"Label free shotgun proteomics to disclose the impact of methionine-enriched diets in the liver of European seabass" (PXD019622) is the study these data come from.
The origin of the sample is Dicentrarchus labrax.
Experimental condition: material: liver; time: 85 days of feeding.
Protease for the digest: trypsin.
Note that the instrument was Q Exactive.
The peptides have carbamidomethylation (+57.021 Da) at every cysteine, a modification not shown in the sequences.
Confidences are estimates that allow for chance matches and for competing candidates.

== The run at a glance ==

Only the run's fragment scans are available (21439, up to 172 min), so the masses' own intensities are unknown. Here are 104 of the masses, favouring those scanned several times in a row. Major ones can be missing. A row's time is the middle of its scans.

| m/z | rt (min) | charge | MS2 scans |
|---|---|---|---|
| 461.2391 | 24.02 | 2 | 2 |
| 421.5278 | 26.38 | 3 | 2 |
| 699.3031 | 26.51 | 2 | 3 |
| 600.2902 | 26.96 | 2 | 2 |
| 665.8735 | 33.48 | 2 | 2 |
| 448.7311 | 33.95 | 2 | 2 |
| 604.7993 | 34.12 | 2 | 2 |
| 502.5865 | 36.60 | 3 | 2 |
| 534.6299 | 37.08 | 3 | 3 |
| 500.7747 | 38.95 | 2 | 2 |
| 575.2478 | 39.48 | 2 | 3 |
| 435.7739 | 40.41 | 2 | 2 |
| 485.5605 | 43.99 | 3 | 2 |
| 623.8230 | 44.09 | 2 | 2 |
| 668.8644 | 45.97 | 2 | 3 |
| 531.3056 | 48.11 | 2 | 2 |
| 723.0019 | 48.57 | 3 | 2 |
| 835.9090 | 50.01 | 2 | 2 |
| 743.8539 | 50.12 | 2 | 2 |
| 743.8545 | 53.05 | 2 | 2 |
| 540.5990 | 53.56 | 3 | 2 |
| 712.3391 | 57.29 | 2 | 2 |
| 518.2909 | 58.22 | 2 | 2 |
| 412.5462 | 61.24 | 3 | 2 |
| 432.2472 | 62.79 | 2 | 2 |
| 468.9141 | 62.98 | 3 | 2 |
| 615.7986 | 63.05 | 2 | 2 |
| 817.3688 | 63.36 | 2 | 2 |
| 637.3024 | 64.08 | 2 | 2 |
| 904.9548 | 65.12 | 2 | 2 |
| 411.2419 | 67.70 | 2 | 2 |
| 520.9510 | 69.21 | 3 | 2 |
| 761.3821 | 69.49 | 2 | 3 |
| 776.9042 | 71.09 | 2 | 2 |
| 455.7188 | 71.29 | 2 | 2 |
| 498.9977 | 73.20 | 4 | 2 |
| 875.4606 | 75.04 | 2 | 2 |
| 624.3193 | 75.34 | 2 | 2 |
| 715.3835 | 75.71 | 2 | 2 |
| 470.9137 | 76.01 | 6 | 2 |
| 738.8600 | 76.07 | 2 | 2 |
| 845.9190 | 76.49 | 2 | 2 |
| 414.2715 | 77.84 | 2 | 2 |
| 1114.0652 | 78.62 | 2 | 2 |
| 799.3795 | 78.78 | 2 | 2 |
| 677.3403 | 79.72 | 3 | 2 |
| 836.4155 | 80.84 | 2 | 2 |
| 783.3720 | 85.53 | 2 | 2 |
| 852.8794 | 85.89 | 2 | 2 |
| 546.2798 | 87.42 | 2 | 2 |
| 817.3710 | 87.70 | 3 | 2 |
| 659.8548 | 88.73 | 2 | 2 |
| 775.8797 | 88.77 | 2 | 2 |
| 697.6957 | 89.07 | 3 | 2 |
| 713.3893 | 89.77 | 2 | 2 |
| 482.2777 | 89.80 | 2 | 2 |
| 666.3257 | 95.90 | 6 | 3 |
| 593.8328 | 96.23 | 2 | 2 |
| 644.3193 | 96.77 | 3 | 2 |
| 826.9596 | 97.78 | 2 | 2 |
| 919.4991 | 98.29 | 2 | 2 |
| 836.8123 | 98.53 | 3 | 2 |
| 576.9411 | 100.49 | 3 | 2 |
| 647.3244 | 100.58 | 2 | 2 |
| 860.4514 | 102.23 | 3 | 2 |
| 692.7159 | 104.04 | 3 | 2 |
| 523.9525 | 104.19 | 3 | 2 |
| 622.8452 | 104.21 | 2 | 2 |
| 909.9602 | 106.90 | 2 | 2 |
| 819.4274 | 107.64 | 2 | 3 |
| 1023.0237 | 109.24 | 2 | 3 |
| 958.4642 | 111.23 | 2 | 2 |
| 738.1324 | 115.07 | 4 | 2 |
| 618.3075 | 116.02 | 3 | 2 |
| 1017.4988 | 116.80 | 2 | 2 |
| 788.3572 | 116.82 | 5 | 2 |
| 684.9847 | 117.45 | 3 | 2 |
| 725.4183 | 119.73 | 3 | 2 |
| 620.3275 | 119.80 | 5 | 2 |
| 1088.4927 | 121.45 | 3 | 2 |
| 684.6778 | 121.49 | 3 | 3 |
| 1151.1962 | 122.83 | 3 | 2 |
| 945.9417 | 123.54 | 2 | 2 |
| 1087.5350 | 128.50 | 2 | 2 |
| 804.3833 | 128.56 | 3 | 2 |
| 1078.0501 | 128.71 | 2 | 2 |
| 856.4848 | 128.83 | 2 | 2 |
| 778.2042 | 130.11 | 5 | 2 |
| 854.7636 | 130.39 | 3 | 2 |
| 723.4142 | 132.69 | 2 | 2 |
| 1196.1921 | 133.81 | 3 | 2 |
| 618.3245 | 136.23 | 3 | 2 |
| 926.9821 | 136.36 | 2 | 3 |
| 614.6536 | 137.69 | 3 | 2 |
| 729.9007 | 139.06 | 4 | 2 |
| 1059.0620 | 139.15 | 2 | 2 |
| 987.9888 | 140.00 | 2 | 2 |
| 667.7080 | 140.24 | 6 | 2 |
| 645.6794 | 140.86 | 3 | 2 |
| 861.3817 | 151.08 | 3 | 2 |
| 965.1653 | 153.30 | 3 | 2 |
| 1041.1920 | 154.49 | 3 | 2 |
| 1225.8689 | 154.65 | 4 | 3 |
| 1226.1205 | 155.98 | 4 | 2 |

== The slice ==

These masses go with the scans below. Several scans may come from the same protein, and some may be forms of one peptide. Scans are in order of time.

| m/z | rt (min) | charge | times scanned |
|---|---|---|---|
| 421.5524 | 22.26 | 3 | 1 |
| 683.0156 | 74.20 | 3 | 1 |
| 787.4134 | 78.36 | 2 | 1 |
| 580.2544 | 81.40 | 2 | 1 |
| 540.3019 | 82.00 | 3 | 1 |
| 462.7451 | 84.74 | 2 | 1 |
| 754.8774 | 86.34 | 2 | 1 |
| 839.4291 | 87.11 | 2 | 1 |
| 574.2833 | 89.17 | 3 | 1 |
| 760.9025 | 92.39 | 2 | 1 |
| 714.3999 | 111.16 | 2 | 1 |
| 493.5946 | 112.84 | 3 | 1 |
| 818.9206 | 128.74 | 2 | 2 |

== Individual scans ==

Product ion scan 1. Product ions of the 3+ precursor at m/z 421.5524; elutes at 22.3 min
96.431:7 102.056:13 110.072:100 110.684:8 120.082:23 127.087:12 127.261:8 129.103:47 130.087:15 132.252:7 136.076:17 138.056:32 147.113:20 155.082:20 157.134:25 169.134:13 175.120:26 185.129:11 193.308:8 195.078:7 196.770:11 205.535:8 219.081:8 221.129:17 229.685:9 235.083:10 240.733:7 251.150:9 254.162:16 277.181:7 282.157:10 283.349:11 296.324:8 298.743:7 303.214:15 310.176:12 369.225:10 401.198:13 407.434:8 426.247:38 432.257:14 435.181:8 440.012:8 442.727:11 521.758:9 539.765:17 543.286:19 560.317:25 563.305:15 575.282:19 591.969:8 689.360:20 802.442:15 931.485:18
Putative IDs:
- LAM[Oxidation]ELEQERK [99%]
Source protein: FERM domain-containing protein (LOC127378892, A0A8C4ILA5)
Identified fragments:
129.103  y1-H2O
157.134  a2
560.317  y4
689.360  y5
147.113  y1
575.282  y9(2+)
543.286  y4-NH3
931.485  y7
539.765  y8(2+)
802.442  y6
130.087  y1-NH3
303.214  y2
432.257  y3
102.056  immonium E
185.129  b2

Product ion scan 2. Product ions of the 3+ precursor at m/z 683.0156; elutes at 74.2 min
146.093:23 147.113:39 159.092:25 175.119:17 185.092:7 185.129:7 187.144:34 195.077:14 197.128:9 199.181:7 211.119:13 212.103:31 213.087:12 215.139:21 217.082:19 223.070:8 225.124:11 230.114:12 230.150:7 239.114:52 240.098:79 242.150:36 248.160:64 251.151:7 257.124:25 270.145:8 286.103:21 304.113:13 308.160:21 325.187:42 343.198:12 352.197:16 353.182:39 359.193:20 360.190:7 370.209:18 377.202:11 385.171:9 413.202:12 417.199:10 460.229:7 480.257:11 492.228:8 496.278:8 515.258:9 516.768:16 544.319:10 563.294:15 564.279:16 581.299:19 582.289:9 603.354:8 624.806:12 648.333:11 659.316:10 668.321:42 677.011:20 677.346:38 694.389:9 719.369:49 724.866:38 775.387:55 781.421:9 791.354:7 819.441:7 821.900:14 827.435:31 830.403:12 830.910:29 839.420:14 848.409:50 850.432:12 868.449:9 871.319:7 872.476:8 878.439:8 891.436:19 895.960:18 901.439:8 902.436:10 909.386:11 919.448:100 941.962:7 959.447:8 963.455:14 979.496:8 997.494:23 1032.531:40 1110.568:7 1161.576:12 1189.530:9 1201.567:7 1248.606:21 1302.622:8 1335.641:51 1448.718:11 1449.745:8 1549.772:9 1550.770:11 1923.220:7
Putative IDs:
- QQLQTLSSELAEARDETK [99%]
Source protein: FERM domain-containing protein (LOC127378892, A0A8C4ILA5)
Identified fragments:
919.448  y8
240.098  b2-NH3
248.160  y2
775.387  y14(2+)
239.114  b2-H2O
1335.641  y12
848.409  y7
719.369  y6
668.321  y12(2+)
325.187  internal LQT-H2O
1032.531  y9
147.113  y1
353.182  b3-NH3
677.346  precursor-NH3(3+)
724.866  y13(2+)
242.150  internal QL
187.144  internal TL-CO
212.103  internal QT-H2O
830.910  y15-NH3(2+)
257.124  b2
997.494  b9-H2O
1248.606  y11
286.103  internal SSE-H2O
215.139  internal TL
677.011  precursor-H2O(3+)
359.193  y3-H2O
891.436  b16-H2O(2+)
217.082  internal SE
370.209  b3
895.960  y16(2+)
352.197  b3-H2O
516.768  y9(2+)
839.420  y15(2+)
304.113  internal SSE
624.806  y11(2+)
830.403  y7-H2O
1161.576  y10
230.114  internal QT
343.198  internal LQT
377.202  y3
648.333  y5
480.257  b4-H2O
1550.770  y14 iso1
1448.718  y13
659.316  y12-H2O(2+)
417.199  internal LSSE
781.421  b7-H2O
694.389  b6-H2O
868.449  b8-H2O
197.128  internal TL-H2O
582.289  b5-NH3
1549.772  y14
901.439  y8-H2O
492.228  y4
230.150  y2-H2O
1110.568  b10-H2O
185.129  internal LA
360.190  y6(2+)
460.229  y8(2+)
941.962  b17-H2O(2+)

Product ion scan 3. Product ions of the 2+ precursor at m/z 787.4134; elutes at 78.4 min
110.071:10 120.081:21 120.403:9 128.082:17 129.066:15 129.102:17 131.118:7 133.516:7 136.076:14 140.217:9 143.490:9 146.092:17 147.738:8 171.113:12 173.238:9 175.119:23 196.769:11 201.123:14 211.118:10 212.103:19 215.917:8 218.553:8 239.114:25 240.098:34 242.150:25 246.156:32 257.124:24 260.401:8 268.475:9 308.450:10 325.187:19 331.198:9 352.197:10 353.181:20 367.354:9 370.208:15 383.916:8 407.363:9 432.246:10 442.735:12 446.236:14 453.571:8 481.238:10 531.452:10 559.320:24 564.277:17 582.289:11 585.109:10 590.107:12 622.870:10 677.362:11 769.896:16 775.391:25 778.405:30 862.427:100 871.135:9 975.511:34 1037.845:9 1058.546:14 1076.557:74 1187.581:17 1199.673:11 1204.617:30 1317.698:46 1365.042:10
Relative to scan 2, this peptide measures about 473.21 Da lighter. Recurring here: scan 2's b2 and b3. Shifted by that mass: that scan's y5 to 175.119 (y1 here), y6 to 246.156 (y2 here), y8 to 446.236 (y4 here), y9 to 559.320 (y5 here), y11 to 775.391 (y7 here).
Putative IDs:
- QQLQTLSSELAEAR [99%]
Source protein: FERM domain-containing protein (LOC127378892, A0A8C4ILA5)
Identified fragments:
862.427  y8
1076.557  y10
1317.698  y12
975.511  y9
240.098  b2-NH3
246.156  y2
778.405  precursor-H2O(2+)
1204.617  y11
775.391  y7
242.150  internal QL
239.114  b2-H2O
257.124  b2
559.320  y5
175.119  y1
353.181  b3-NH3
1187.581  y11-NH3
370.208  b3
446.236  y4
1058.546  y10-H2O
201.123  internal LS
582.289  b5-NH3
481.238  b4-NH3
352.197  b3-H2O

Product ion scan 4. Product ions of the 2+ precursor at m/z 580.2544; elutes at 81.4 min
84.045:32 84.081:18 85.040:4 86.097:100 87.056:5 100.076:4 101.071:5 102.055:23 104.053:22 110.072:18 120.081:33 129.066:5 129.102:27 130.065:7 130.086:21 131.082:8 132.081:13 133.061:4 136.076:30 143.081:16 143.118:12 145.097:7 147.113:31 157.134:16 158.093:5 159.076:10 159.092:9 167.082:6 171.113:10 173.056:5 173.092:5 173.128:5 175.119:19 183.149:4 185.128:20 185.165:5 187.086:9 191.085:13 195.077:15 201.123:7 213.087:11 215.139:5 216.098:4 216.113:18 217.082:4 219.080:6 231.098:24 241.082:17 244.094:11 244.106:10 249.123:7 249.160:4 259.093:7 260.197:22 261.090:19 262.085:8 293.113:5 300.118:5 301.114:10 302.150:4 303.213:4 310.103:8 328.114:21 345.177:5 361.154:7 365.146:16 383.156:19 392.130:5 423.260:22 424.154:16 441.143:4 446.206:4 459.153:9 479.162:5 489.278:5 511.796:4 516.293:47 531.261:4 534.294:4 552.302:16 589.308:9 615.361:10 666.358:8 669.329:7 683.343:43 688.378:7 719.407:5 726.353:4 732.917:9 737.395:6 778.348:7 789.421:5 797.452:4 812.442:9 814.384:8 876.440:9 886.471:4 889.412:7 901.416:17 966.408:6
Putative IDs:
- EESMMEYLK [99%]
Source protein: a variant or close relative of FERM domain-containing protein (LOC127378892, A0A8C4ILA5)
Identified fragments:
86.097  immonium L/I
683.343  y5
84.045  immonium E-H2O
147.113  y1
136.076  immonium Y
129.102  y1-H2O
231.098  a2
102.055  a1
104.053  immonium M
260.197  y2
423.260  y3
328.114  b3-H2O
130.086  y1-NH3
84.081  immonium K-NH3
241.082  b2-H2O
901.416  y7
424.154  internal MEY
552.302  y4
459.153  b4-H2O
814.384  y6
259.093  b2
392.130  internal MME
479.162  internal ESMM
534.294  y4-H2O

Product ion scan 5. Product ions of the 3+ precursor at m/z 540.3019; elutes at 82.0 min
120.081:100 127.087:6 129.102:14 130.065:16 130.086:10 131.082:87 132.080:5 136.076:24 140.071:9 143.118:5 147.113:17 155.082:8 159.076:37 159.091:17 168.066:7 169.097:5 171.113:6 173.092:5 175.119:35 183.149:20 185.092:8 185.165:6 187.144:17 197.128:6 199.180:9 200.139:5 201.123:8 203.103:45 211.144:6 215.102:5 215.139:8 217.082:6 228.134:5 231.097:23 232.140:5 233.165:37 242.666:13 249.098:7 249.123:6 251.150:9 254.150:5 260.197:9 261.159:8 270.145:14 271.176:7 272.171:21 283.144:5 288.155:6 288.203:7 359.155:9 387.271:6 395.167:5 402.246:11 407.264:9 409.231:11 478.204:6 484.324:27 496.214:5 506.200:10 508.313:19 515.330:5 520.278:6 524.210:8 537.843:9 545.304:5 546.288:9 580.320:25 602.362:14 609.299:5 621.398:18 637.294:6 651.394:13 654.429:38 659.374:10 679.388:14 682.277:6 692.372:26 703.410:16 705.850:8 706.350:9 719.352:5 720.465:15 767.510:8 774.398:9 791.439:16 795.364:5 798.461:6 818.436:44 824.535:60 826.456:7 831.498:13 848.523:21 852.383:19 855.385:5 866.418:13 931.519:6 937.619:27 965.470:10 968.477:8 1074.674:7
Putative IDs:
- SAEEQHLGILGPVLR [99%]
Source protein: Hephaestin (cp, A0A8C4EHH6)
Identified fragments:
131.082  a2
824.535  y8
654.429  y6
159.076  b2
175.119  y1
937.619  y9
484.324  y4
852.383  b8
242.666  y4(2+)
965.470  b9
537.843  y10(2+)
767.510  y7
524.210  internal EEQH
271.176  y5(2+)
1074.674  y10
288.203  y2
387.271  y3
682.277  b6
395.167  internal EQH
795.364  b7
254.150  internal GPV
Probable second peptide in the scan: FLDTSIGIGR (2+), giving y2 232.140, b2 261.159, y4 402.246, y5 515.330, y6 602.362, y7 703.410, y8 818.436, y9 931.519

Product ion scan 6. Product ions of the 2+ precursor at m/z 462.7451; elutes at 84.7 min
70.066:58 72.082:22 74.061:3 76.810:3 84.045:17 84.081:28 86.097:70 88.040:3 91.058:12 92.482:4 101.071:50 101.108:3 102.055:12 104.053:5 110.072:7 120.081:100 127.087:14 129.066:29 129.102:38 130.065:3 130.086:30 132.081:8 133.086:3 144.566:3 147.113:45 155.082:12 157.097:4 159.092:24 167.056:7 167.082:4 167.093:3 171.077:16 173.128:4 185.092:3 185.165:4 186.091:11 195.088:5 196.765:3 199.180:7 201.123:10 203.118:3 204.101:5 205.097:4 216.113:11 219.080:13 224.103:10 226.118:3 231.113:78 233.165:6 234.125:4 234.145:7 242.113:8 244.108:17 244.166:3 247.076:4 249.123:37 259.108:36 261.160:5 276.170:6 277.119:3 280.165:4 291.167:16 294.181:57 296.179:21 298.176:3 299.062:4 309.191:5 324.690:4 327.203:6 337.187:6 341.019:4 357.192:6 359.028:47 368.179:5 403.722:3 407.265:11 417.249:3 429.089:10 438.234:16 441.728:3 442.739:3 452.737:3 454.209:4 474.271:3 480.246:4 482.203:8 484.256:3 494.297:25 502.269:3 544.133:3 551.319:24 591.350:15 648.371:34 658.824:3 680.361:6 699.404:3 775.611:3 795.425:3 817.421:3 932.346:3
Putative IDs:
- EFGPSLFK [99%]
Source protein: Peroxisomal trans-2-enoyl-CoA reductase (A0A8C4II00)
Identified fragments:
120.081  immonium F
86.097  immonium L/I
70.066  immonium P
294.181  y2
147.113  y1
129.102  y1-H2O
249.123  a2
259.108  b2-H2O
648.371  y6
130.086  y1-NH3
84.081  immonium K-NH3
494.297  y4
296.179  y5(2+)
84.045  immonium E-H2O
591.350  y5
127.087  internal GP-CO
155.082  internal GP
102.055  a1
407.265  y3
224.103  internal GPS-H2O
201.123  internal SL
242.113  internal GPS
276.170  y2-H2O
233.165  internal LF-CO
261.160  internal LF
173.128  internal SL-CO
157.097  internal PS-CO
205.097  internal FG
324.690  y6(2+)
167.082  internal PS-H2O
280.165  internal PSL-H2O
185.092  internal PS
101.108  immonium K
277.119  b2
298.176  internal PSL

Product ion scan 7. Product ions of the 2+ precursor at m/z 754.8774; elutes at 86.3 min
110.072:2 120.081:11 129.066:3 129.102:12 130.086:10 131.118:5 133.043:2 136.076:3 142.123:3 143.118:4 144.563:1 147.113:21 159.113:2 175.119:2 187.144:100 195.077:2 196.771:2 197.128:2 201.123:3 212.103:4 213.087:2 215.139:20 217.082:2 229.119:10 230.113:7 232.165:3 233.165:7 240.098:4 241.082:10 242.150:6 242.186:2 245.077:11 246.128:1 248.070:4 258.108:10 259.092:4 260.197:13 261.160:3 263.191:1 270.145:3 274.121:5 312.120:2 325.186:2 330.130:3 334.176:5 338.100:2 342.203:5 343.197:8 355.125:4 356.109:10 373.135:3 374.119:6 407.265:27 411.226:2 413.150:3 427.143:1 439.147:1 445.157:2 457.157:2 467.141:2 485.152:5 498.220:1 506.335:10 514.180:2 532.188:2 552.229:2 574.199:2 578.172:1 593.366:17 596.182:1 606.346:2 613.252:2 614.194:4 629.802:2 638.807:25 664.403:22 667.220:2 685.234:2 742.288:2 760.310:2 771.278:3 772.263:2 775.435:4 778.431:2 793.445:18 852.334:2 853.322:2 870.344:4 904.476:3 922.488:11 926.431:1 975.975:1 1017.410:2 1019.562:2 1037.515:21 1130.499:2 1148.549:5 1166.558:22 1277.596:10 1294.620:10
Putative IDs:
- TLQEDEEASVFLK [99%]
Source protein: Hephaestin (cp, A0A8C4EHH6)
Identified fragments:
187.144  a2
407.265  y3
638.807  y11-H2O(2+)
664.403  y6
1166.558  y10
1037.515  y9
147.113  y1
215.139  b2
793.445  y7
593.366  y5
260.197  y2
129.102  y1-H2O
120.081  immonium F
922.488  y8
245.077  internal ED
1277.596  y11-NH3
241.082  internal EE-H2O
258.108  internal QE
506.335  y4
356.109  internal EDE-H2O
130.086  y1-NH3
1294.620  y11
343.197  b3
230.113  internal QE-CO
233.165  internal FL-CO
242.150  internal LQ
374.119  internal EDE
334.176  internal SVF
1148.549  y10-H2O
355.125  internal QED-H2O
240.098  internal QE-H2O
259.092  internal EE
775.435  y7-H2O
330.130  internal EEA
373.135  internal QED
904.476  y8-H2O
261.160  internal FL
445.157  internal DEEA
242.186  y2-H2O
217.082  internal ED-CO
197.128  b2-H2O
312.120  internal EEA-H2O
325.186  b3-H2O

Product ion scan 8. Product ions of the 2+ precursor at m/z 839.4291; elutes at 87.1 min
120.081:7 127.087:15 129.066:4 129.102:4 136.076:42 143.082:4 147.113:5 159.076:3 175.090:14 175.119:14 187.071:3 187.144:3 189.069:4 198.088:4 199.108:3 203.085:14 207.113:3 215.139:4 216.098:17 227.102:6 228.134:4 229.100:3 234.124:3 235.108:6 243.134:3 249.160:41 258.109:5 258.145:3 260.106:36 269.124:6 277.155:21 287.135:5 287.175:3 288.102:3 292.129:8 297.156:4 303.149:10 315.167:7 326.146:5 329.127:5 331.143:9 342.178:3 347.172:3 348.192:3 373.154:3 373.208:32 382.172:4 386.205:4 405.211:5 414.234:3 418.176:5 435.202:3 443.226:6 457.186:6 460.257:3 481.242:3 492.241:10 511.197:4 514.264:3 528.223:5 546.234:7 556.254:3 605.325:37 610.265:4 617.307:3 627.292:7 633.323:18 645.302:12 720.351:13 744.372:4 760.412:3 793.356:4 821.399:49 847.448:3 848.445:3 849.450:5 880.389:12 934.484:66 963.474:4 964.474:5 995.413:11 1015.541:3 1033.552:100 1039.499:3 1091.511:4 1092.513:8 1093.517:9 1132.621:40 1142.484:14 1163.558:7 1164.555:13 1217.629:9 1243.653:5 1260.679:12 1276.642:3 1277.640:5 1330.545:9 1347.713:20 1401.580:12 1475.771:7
Putative IDs:
- AMGASQVVITDLSTER [99%]
Source protein: Sorbitol dehydrogenase (sord, A0A8P4KBR3)
Identified fragments:
1033.552  y9
934.484  y8
821.399  y7
1132.621  y10
605.325  y5
260.106  b3
1347.713  y12
216.098  internal SQ
175.090  a2
175.119  y1
203.085  b2
720.351  y6
1260.679  y11
645.302  b7
492.241  y4
303.149  a4
331.143  b4
315.167  internal SQV
627.292  b7-H2O
1475.771  y14
546.234  b6
418.176  b5
287.135  y2-NH3
405.211  y3
528.223  b6-H2O
1243.653  y11-NH3
129.066  internal GA
198.088  internal SQ-H2O
744.372  b8
297.156  internal SQV-H2O
189.069  internal MG
215.139  internal IT
228.134  internal QV
386.205  internal ASQV
1015.541  y9-H2O
617.307  a7
159.076  internal AS
414.234  internal SQVV
187.144  internal IT-CO

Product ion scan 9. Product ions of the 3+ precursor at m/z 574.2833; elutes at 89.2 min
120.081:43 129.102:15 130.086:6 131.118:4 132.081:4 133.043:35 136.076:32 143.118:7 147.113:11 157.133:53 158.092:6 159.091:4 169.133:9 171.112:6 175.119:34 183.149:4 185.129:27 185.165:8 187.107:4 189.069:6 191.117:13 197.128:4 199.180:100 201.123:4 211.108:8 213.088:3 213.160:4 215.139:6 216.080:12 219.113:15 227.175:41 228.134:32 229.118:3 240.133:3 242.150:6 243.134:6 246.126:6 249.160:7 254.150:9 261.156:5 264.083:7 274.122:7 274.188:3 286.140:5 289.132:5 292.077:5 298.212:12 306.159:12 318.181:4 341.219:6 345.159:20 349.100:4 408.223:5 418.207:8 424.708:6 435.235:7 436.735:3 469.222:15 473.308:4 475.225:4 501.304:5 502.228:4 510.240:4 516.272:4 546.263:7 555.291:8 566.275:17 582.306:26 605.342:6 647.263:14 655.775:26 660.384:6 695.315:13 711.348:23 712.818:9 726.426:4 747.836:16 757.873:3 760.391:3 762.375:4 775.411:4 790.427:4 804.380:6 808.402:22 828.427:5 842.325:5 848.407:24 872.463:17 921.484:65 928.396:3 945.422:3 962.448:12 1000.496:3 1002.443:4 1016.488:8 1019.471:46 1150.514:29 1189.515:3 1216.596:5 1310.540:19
Putative IDs:
- ILALCMGNHELYMR [99%]
Source protein: FERM domain-containing protein (LOC127378892, A0A8C4ILA5)
Identified fragments:
199.180  a2
157.133  internal LA-CO
1019.471  y8
227.175  b2
133.043  immonium C(cam)
175.119  y1
136.076  immonium Y
1150.514  y9
185.129  internal LA
582.306  y4
655.775  y10(2+)
848.407  y6
711.348  y5
345.159  internal ALC
1310.540  y10
747.836  y12(2+)
469.222  y3
647.263  y10-NH3(2+)
306.159  y2
298.212  b3
962.448  y7
274.122  internal LC
264.083  internal CM-CO
246.126  internal LC-CO
424.708  y6(2+)
804.380  y13(2+)
243.134  internal EL
158.092  y1-NH3
189.069  internal MG
215.139  internal EL-CO
292.077  internal CM
289.132  y2-NH3
349.100  internal CMG
510.240  y8(2+)
1002.443  y8-NH3
945.422  y7-NH3

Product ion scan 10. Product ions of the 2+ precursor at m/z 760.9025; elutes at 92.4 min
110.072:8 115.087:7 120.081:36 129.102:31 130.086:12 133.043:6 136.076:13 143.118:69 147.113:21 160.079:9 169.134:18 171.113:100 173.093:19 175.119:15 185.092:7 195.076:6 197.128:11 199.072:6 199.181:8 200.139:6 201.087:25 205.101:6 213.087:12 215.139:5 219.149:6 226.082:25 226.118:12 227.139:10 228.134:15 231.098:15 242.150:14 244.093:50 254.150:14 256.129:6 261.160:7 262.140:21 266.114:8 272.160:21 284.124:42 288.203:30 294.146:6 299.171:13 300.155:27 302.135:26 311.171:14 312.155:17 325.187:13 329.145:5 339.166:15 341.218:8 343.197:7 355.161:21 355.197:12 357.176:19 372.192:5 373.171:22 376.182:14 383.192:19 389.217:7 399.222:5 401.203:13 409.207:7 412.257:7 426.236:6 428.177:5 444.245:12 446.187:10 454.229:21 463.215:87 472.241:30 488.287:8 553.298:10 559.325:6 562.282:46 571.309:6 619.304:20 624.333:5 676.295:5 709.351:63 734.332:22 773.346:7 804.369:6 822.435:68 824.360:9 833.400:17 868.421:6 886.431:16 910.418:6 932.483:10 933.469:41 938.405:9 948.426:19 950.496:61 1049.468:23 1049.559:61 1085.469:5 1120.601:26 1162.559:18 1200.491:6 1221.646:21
Putative IDs:
- VAETAVQLFVSNDK [99%]
Source protein: Eukaryotic peptide chain release factor subunit 1 (A0A8C4DWB8)
Identified fragments:
171.113  b2
463.215  y4
143.118  a2
822.435  y7
709.351  y6
1049.559  y9
950.496  y8
562.282  y5
284.124  internal AET-H2O
933.469  y8-NH3
120.081  immonium F
129.102  y1-H2O
472.241  b5
300.155  b3
302.135  internal AET
1120.601  y10
201.087  internal AE
373.171  internal AETA
262.140  y2
272.160  a3
1221.646  y11
147.113  y1
454.229  b5-H2O
383.192  b4-H2O
173.093  internal TA
231.098  internal ET
228.134  internal VQ
376.182  y3
242.150  internal QL
401.203  b4
299.171  internal AVQ
213.087  internal ET-H2O
444.245  a5
130.086  y1-NH3
446.187  y4-NH3
553.298  b6-H2O
932.483  y8-H2O
341.218  internal VQL
488.287  internal VQLF
389.217  internal QLF
261.160  internal LF
412.257  internal AVQL
571.309  b6
200.139  internal VQ-CO

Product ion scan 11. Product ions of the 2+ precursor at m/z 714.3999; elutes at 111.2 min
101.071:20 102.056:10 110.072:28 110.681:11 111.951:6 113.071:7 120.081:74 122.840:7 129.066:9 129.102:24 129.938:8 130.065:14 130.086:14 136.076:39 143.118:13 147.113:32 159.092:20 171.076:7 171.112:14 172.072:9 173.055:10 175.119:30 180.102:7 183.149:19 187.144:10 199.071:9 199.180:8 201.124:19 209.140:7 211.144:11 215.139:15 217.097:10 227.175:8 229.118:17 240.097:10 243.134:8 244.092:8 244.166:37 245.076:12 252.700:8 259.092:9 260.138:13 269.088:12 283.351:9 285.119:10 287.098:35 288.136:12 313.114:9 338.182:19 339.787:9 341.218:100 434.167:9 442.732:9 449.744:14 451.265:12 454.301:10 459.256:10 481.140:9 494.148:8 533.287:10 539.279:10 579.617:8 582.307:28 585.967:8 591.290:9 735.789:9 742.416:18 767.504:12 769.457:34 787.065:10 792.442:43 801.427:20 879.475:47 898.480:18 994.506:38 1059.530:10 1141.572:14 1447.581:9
Putative IDs:
- GNGTSMISLIIPPK [85%]
Source protein: Eukaryotic peptide chain release factor subunit 1 (A0A8C4DWB8)
Identified fragments:
341.218  y3
244.166  y2
147.113  y1
129.102  y1-H2O
130.086  y1-NH3
767.504  y7
454.301  y4
313.114  b4-NH3
172.072  b2

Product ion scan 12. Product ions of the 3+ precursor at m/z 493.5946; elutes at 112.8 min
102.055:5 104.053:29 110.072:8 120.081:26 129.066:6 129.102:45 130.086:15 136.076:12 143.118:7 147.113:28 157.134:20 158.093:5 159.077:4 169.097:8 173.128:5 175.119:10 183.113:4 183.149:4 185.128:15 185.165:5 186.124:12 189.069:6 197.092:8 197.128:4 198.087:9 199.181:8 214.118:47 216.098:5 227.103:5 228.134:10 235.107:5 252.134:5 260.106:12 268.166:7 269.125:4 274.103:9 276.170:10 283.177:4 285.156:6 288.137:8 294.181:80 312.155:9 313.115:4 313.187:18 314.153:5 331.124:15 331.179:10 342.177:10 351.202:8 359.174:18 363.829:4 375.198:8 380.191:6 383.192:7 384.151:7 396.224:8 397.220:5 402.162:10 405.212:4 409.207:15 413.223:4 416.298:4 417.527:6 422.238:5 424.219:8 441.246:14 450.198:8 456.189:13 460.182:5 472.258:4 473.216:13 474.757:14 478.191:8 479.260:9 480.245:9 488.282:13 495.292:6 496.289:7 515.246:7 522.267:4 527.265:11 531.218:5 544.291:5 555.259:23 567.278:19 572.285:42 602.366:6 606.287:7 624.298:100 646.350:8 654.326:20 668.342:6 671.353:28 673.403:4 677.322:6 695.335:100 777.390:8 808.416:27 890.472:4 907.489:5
Putative IDs:
- VNVAGMVLAGSADFK [99%]
Source protein: Eukaryotic peptide chain release factor subunit 1 (A0A8C4DWB8)
Identified fragments:
624.298  y6
695.335  y7
294.181  y2
214.118  b2
129.102  y1-H2O
572.285  b6
104.053  immonium M
671.353  b7
147.113  y1
808.416  y8
120.081  immonium F
555.259  b6-NH3
157.134  internal LA-CO
654.326  b7-NH3
567.278  y5
359.174  internal VAGM
313.187  b3
130.086  y1-NH3
331.124  internal GSAD
409.207  y3
185.128  internal LA
441.246  b5
186.124  a2
260.106  internal AGM
276.170  y2-H2O
228.134  internal VAG
342.177  internal NVAG
274.103  internal SAD
198.087  internal AGS-H2O
480.245  y4
288.137  internal GMV
424.219  b5-NH3
197.092  b2-NH3
606.287  y6-H2O
285.156  internal NVA
129.066  internal AG
677.322  y7-H2O
189.069  internal GM
544.291  a6
907.489  y9
216.098  internal AGS
159.077  internal SA

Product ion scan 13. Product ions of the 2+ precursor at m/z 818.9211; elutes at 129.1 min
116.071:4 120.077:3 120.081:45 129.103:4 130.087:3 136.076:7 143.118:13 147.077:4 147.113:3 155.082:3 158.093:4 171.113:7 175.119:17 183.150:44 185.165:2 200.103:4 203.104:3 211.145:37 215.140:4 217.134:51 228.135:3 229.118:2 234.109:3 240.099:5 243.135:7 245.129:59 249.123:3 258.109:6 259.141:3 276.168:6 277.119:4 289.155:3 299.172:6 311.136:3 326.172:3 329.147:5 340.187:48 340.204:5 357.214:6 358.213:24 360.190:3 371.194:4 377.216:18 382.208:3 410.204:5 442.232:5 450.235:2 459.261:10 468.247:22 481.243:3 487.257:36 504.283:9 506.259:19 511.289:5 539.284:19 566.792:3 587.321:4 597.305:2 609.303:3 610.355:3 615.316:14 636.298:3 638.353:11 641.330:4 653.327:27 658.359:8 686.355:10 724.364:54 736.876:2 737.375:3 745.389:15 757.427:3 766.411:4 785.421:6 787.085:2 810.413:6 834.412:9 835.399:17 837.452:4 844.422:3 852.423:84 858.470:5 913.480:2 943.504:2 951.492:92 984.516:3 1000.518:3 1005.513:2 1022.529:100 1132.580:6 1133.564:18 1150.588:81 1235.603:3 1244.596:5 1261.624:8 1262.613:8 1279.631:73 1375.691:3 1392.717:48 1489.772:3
Putative IDs:
- FPLEQAVQAFETTR [99%]
Source protein: Sorbitol dehydrogenase (sord, A0A8P4KBR3)
Identified fragments:
1022.529  y9
951.492  y8
852.423  y7
1150.588  y10
1279.631  y11
245.129  b2
724.364  y6
217.134  a2
1392.717  y12
340.187  internal PLE
120.081  immonium F
183.150  internal PL-CO
211.145  internal PL
487.257  b4
653.327  y5
358.213  b3
468.247  internal PLEQ
506.259  y4
539.284  internal PLEQA
377.216  y3
1133.564  y10-NH3
175.119  y1
835.399  y7-NH3
745.389  y13(2+)
615.316  b5
143.118  internal AV-CO
638.353  internal PLEQAV
686.355  b6
459.261  a4
834.412  y7-H2O
1262.613  y11-NH3
658.359  a6
1261.624  y11-H2O
243.135  internal LE
171.113  internal AV
1132.580  y10-H2O
810.413  precursor-NH3(2+)
299.172  internal QAV
258.109  internal EQ
276.168  y2
785.421  b7
240.099  internal EQ-H2O
442.232  internal LEQA
340.204  b3-H2O
329.147  internal EQA
371.194  internal LEQ
200.103  internal QA
587.321  a5
277.119  internal FE
215.140  internal LE-CO
158.093  y1-NH3
259.141  y2-NH3
1489.772  y13
360.190  y3-NH3
311.136  internal EQA-H2O
566.792  y10-H2O(2+)
1375.691  y12-NH3
737.375  y13-NH3(2+) iso1
636.298  y5-NH3
228.135  internal VQ
203.104  internal TT
984.516  b9
249.123  internal FE-CO
757.427  a7
913.480  b8
736.876  y13-NH3(2+)
597.305  b5-H2O

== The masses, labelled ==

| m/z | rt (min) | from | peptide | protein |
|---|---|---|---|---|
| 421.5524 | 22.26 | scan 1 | LAM[Oxidation]ELEQERK | FERM domain-containing protein (A0A8C4ILA5) |
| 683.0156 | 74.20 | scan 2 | QQLQTLSSELAEARDETK | FERM domain-containing protein (A0A8C4ILA5) |
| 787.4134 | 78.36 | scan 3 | QQLQTLSSELAEAR | FERM domain-containing protein (A0A8C4ILA5) |
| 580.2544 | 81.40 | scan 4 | EESMMEYLK | a variant or close relative of FERM domain-containing protein (A0A8C4ILA5) |
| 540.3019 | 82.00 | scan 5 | SAEEQHLGILGPVLR | Hephaestin (A0A8C4EHH6) |
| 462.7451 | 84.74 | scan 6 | EFGPSLFK | Peroxisomal trans-2-enoyl-CoA reductase (A0A8C4II00) |
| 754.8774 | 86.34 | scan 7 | TLQEDEEASVFLK | Hephaestin (A0A8C4EHH6) |
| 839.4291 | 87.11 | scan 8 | AMGASQVVITDLSTER | sord |
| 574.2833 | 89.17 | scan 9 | ILALCMGNHELYMR | FERM domain-containing protein (A0A8C4ILA5) |
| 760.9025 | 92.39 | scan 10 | VAETAVQLFVSNDK | Eukaryotic peptide chain release factor subunit 1 (A0A8C4DWB8) |
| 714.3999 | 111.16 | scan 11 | GNGTSMISLIIPPK | Eukaryotic peptide chain release factor subunit 1 (A0A8C4DWB8) |
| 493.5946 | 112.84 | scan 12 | VNVAGMVLAGSADFK | Eukaryotic peptide chain release factor subunit 1 (A0A8C4DWB8) |
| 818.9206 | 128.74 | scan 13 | FPLEQAVQAFETTR | sord |

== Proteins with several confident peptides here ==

- Scans 1, 2, 3, 4 and 9: 5 peptides of FERM domain-containing protein (LOC127378892, A0A8C4ILA5) or of its close relatives.
- Scans 5 and 7: 2 peptides of Hephaestin (cp, A0A8C4EHH6). These scans cover residues 47-59 and 438-452 of its 1082 residues.
- Scans 8 and 13: 2 peptides of Sorbitol dehydrogenase (sord, A0A8P4KBR3). These scans cover residues 194-209 and 327-340 of its 358 residues.
- Scans 10, 11 and 12: 3 peptides of Eukaryotic peptide chain release factor subunit 1 (A0A8C4DWB8). These scans cover residues 29-42 and 205-233 of its 429 residues.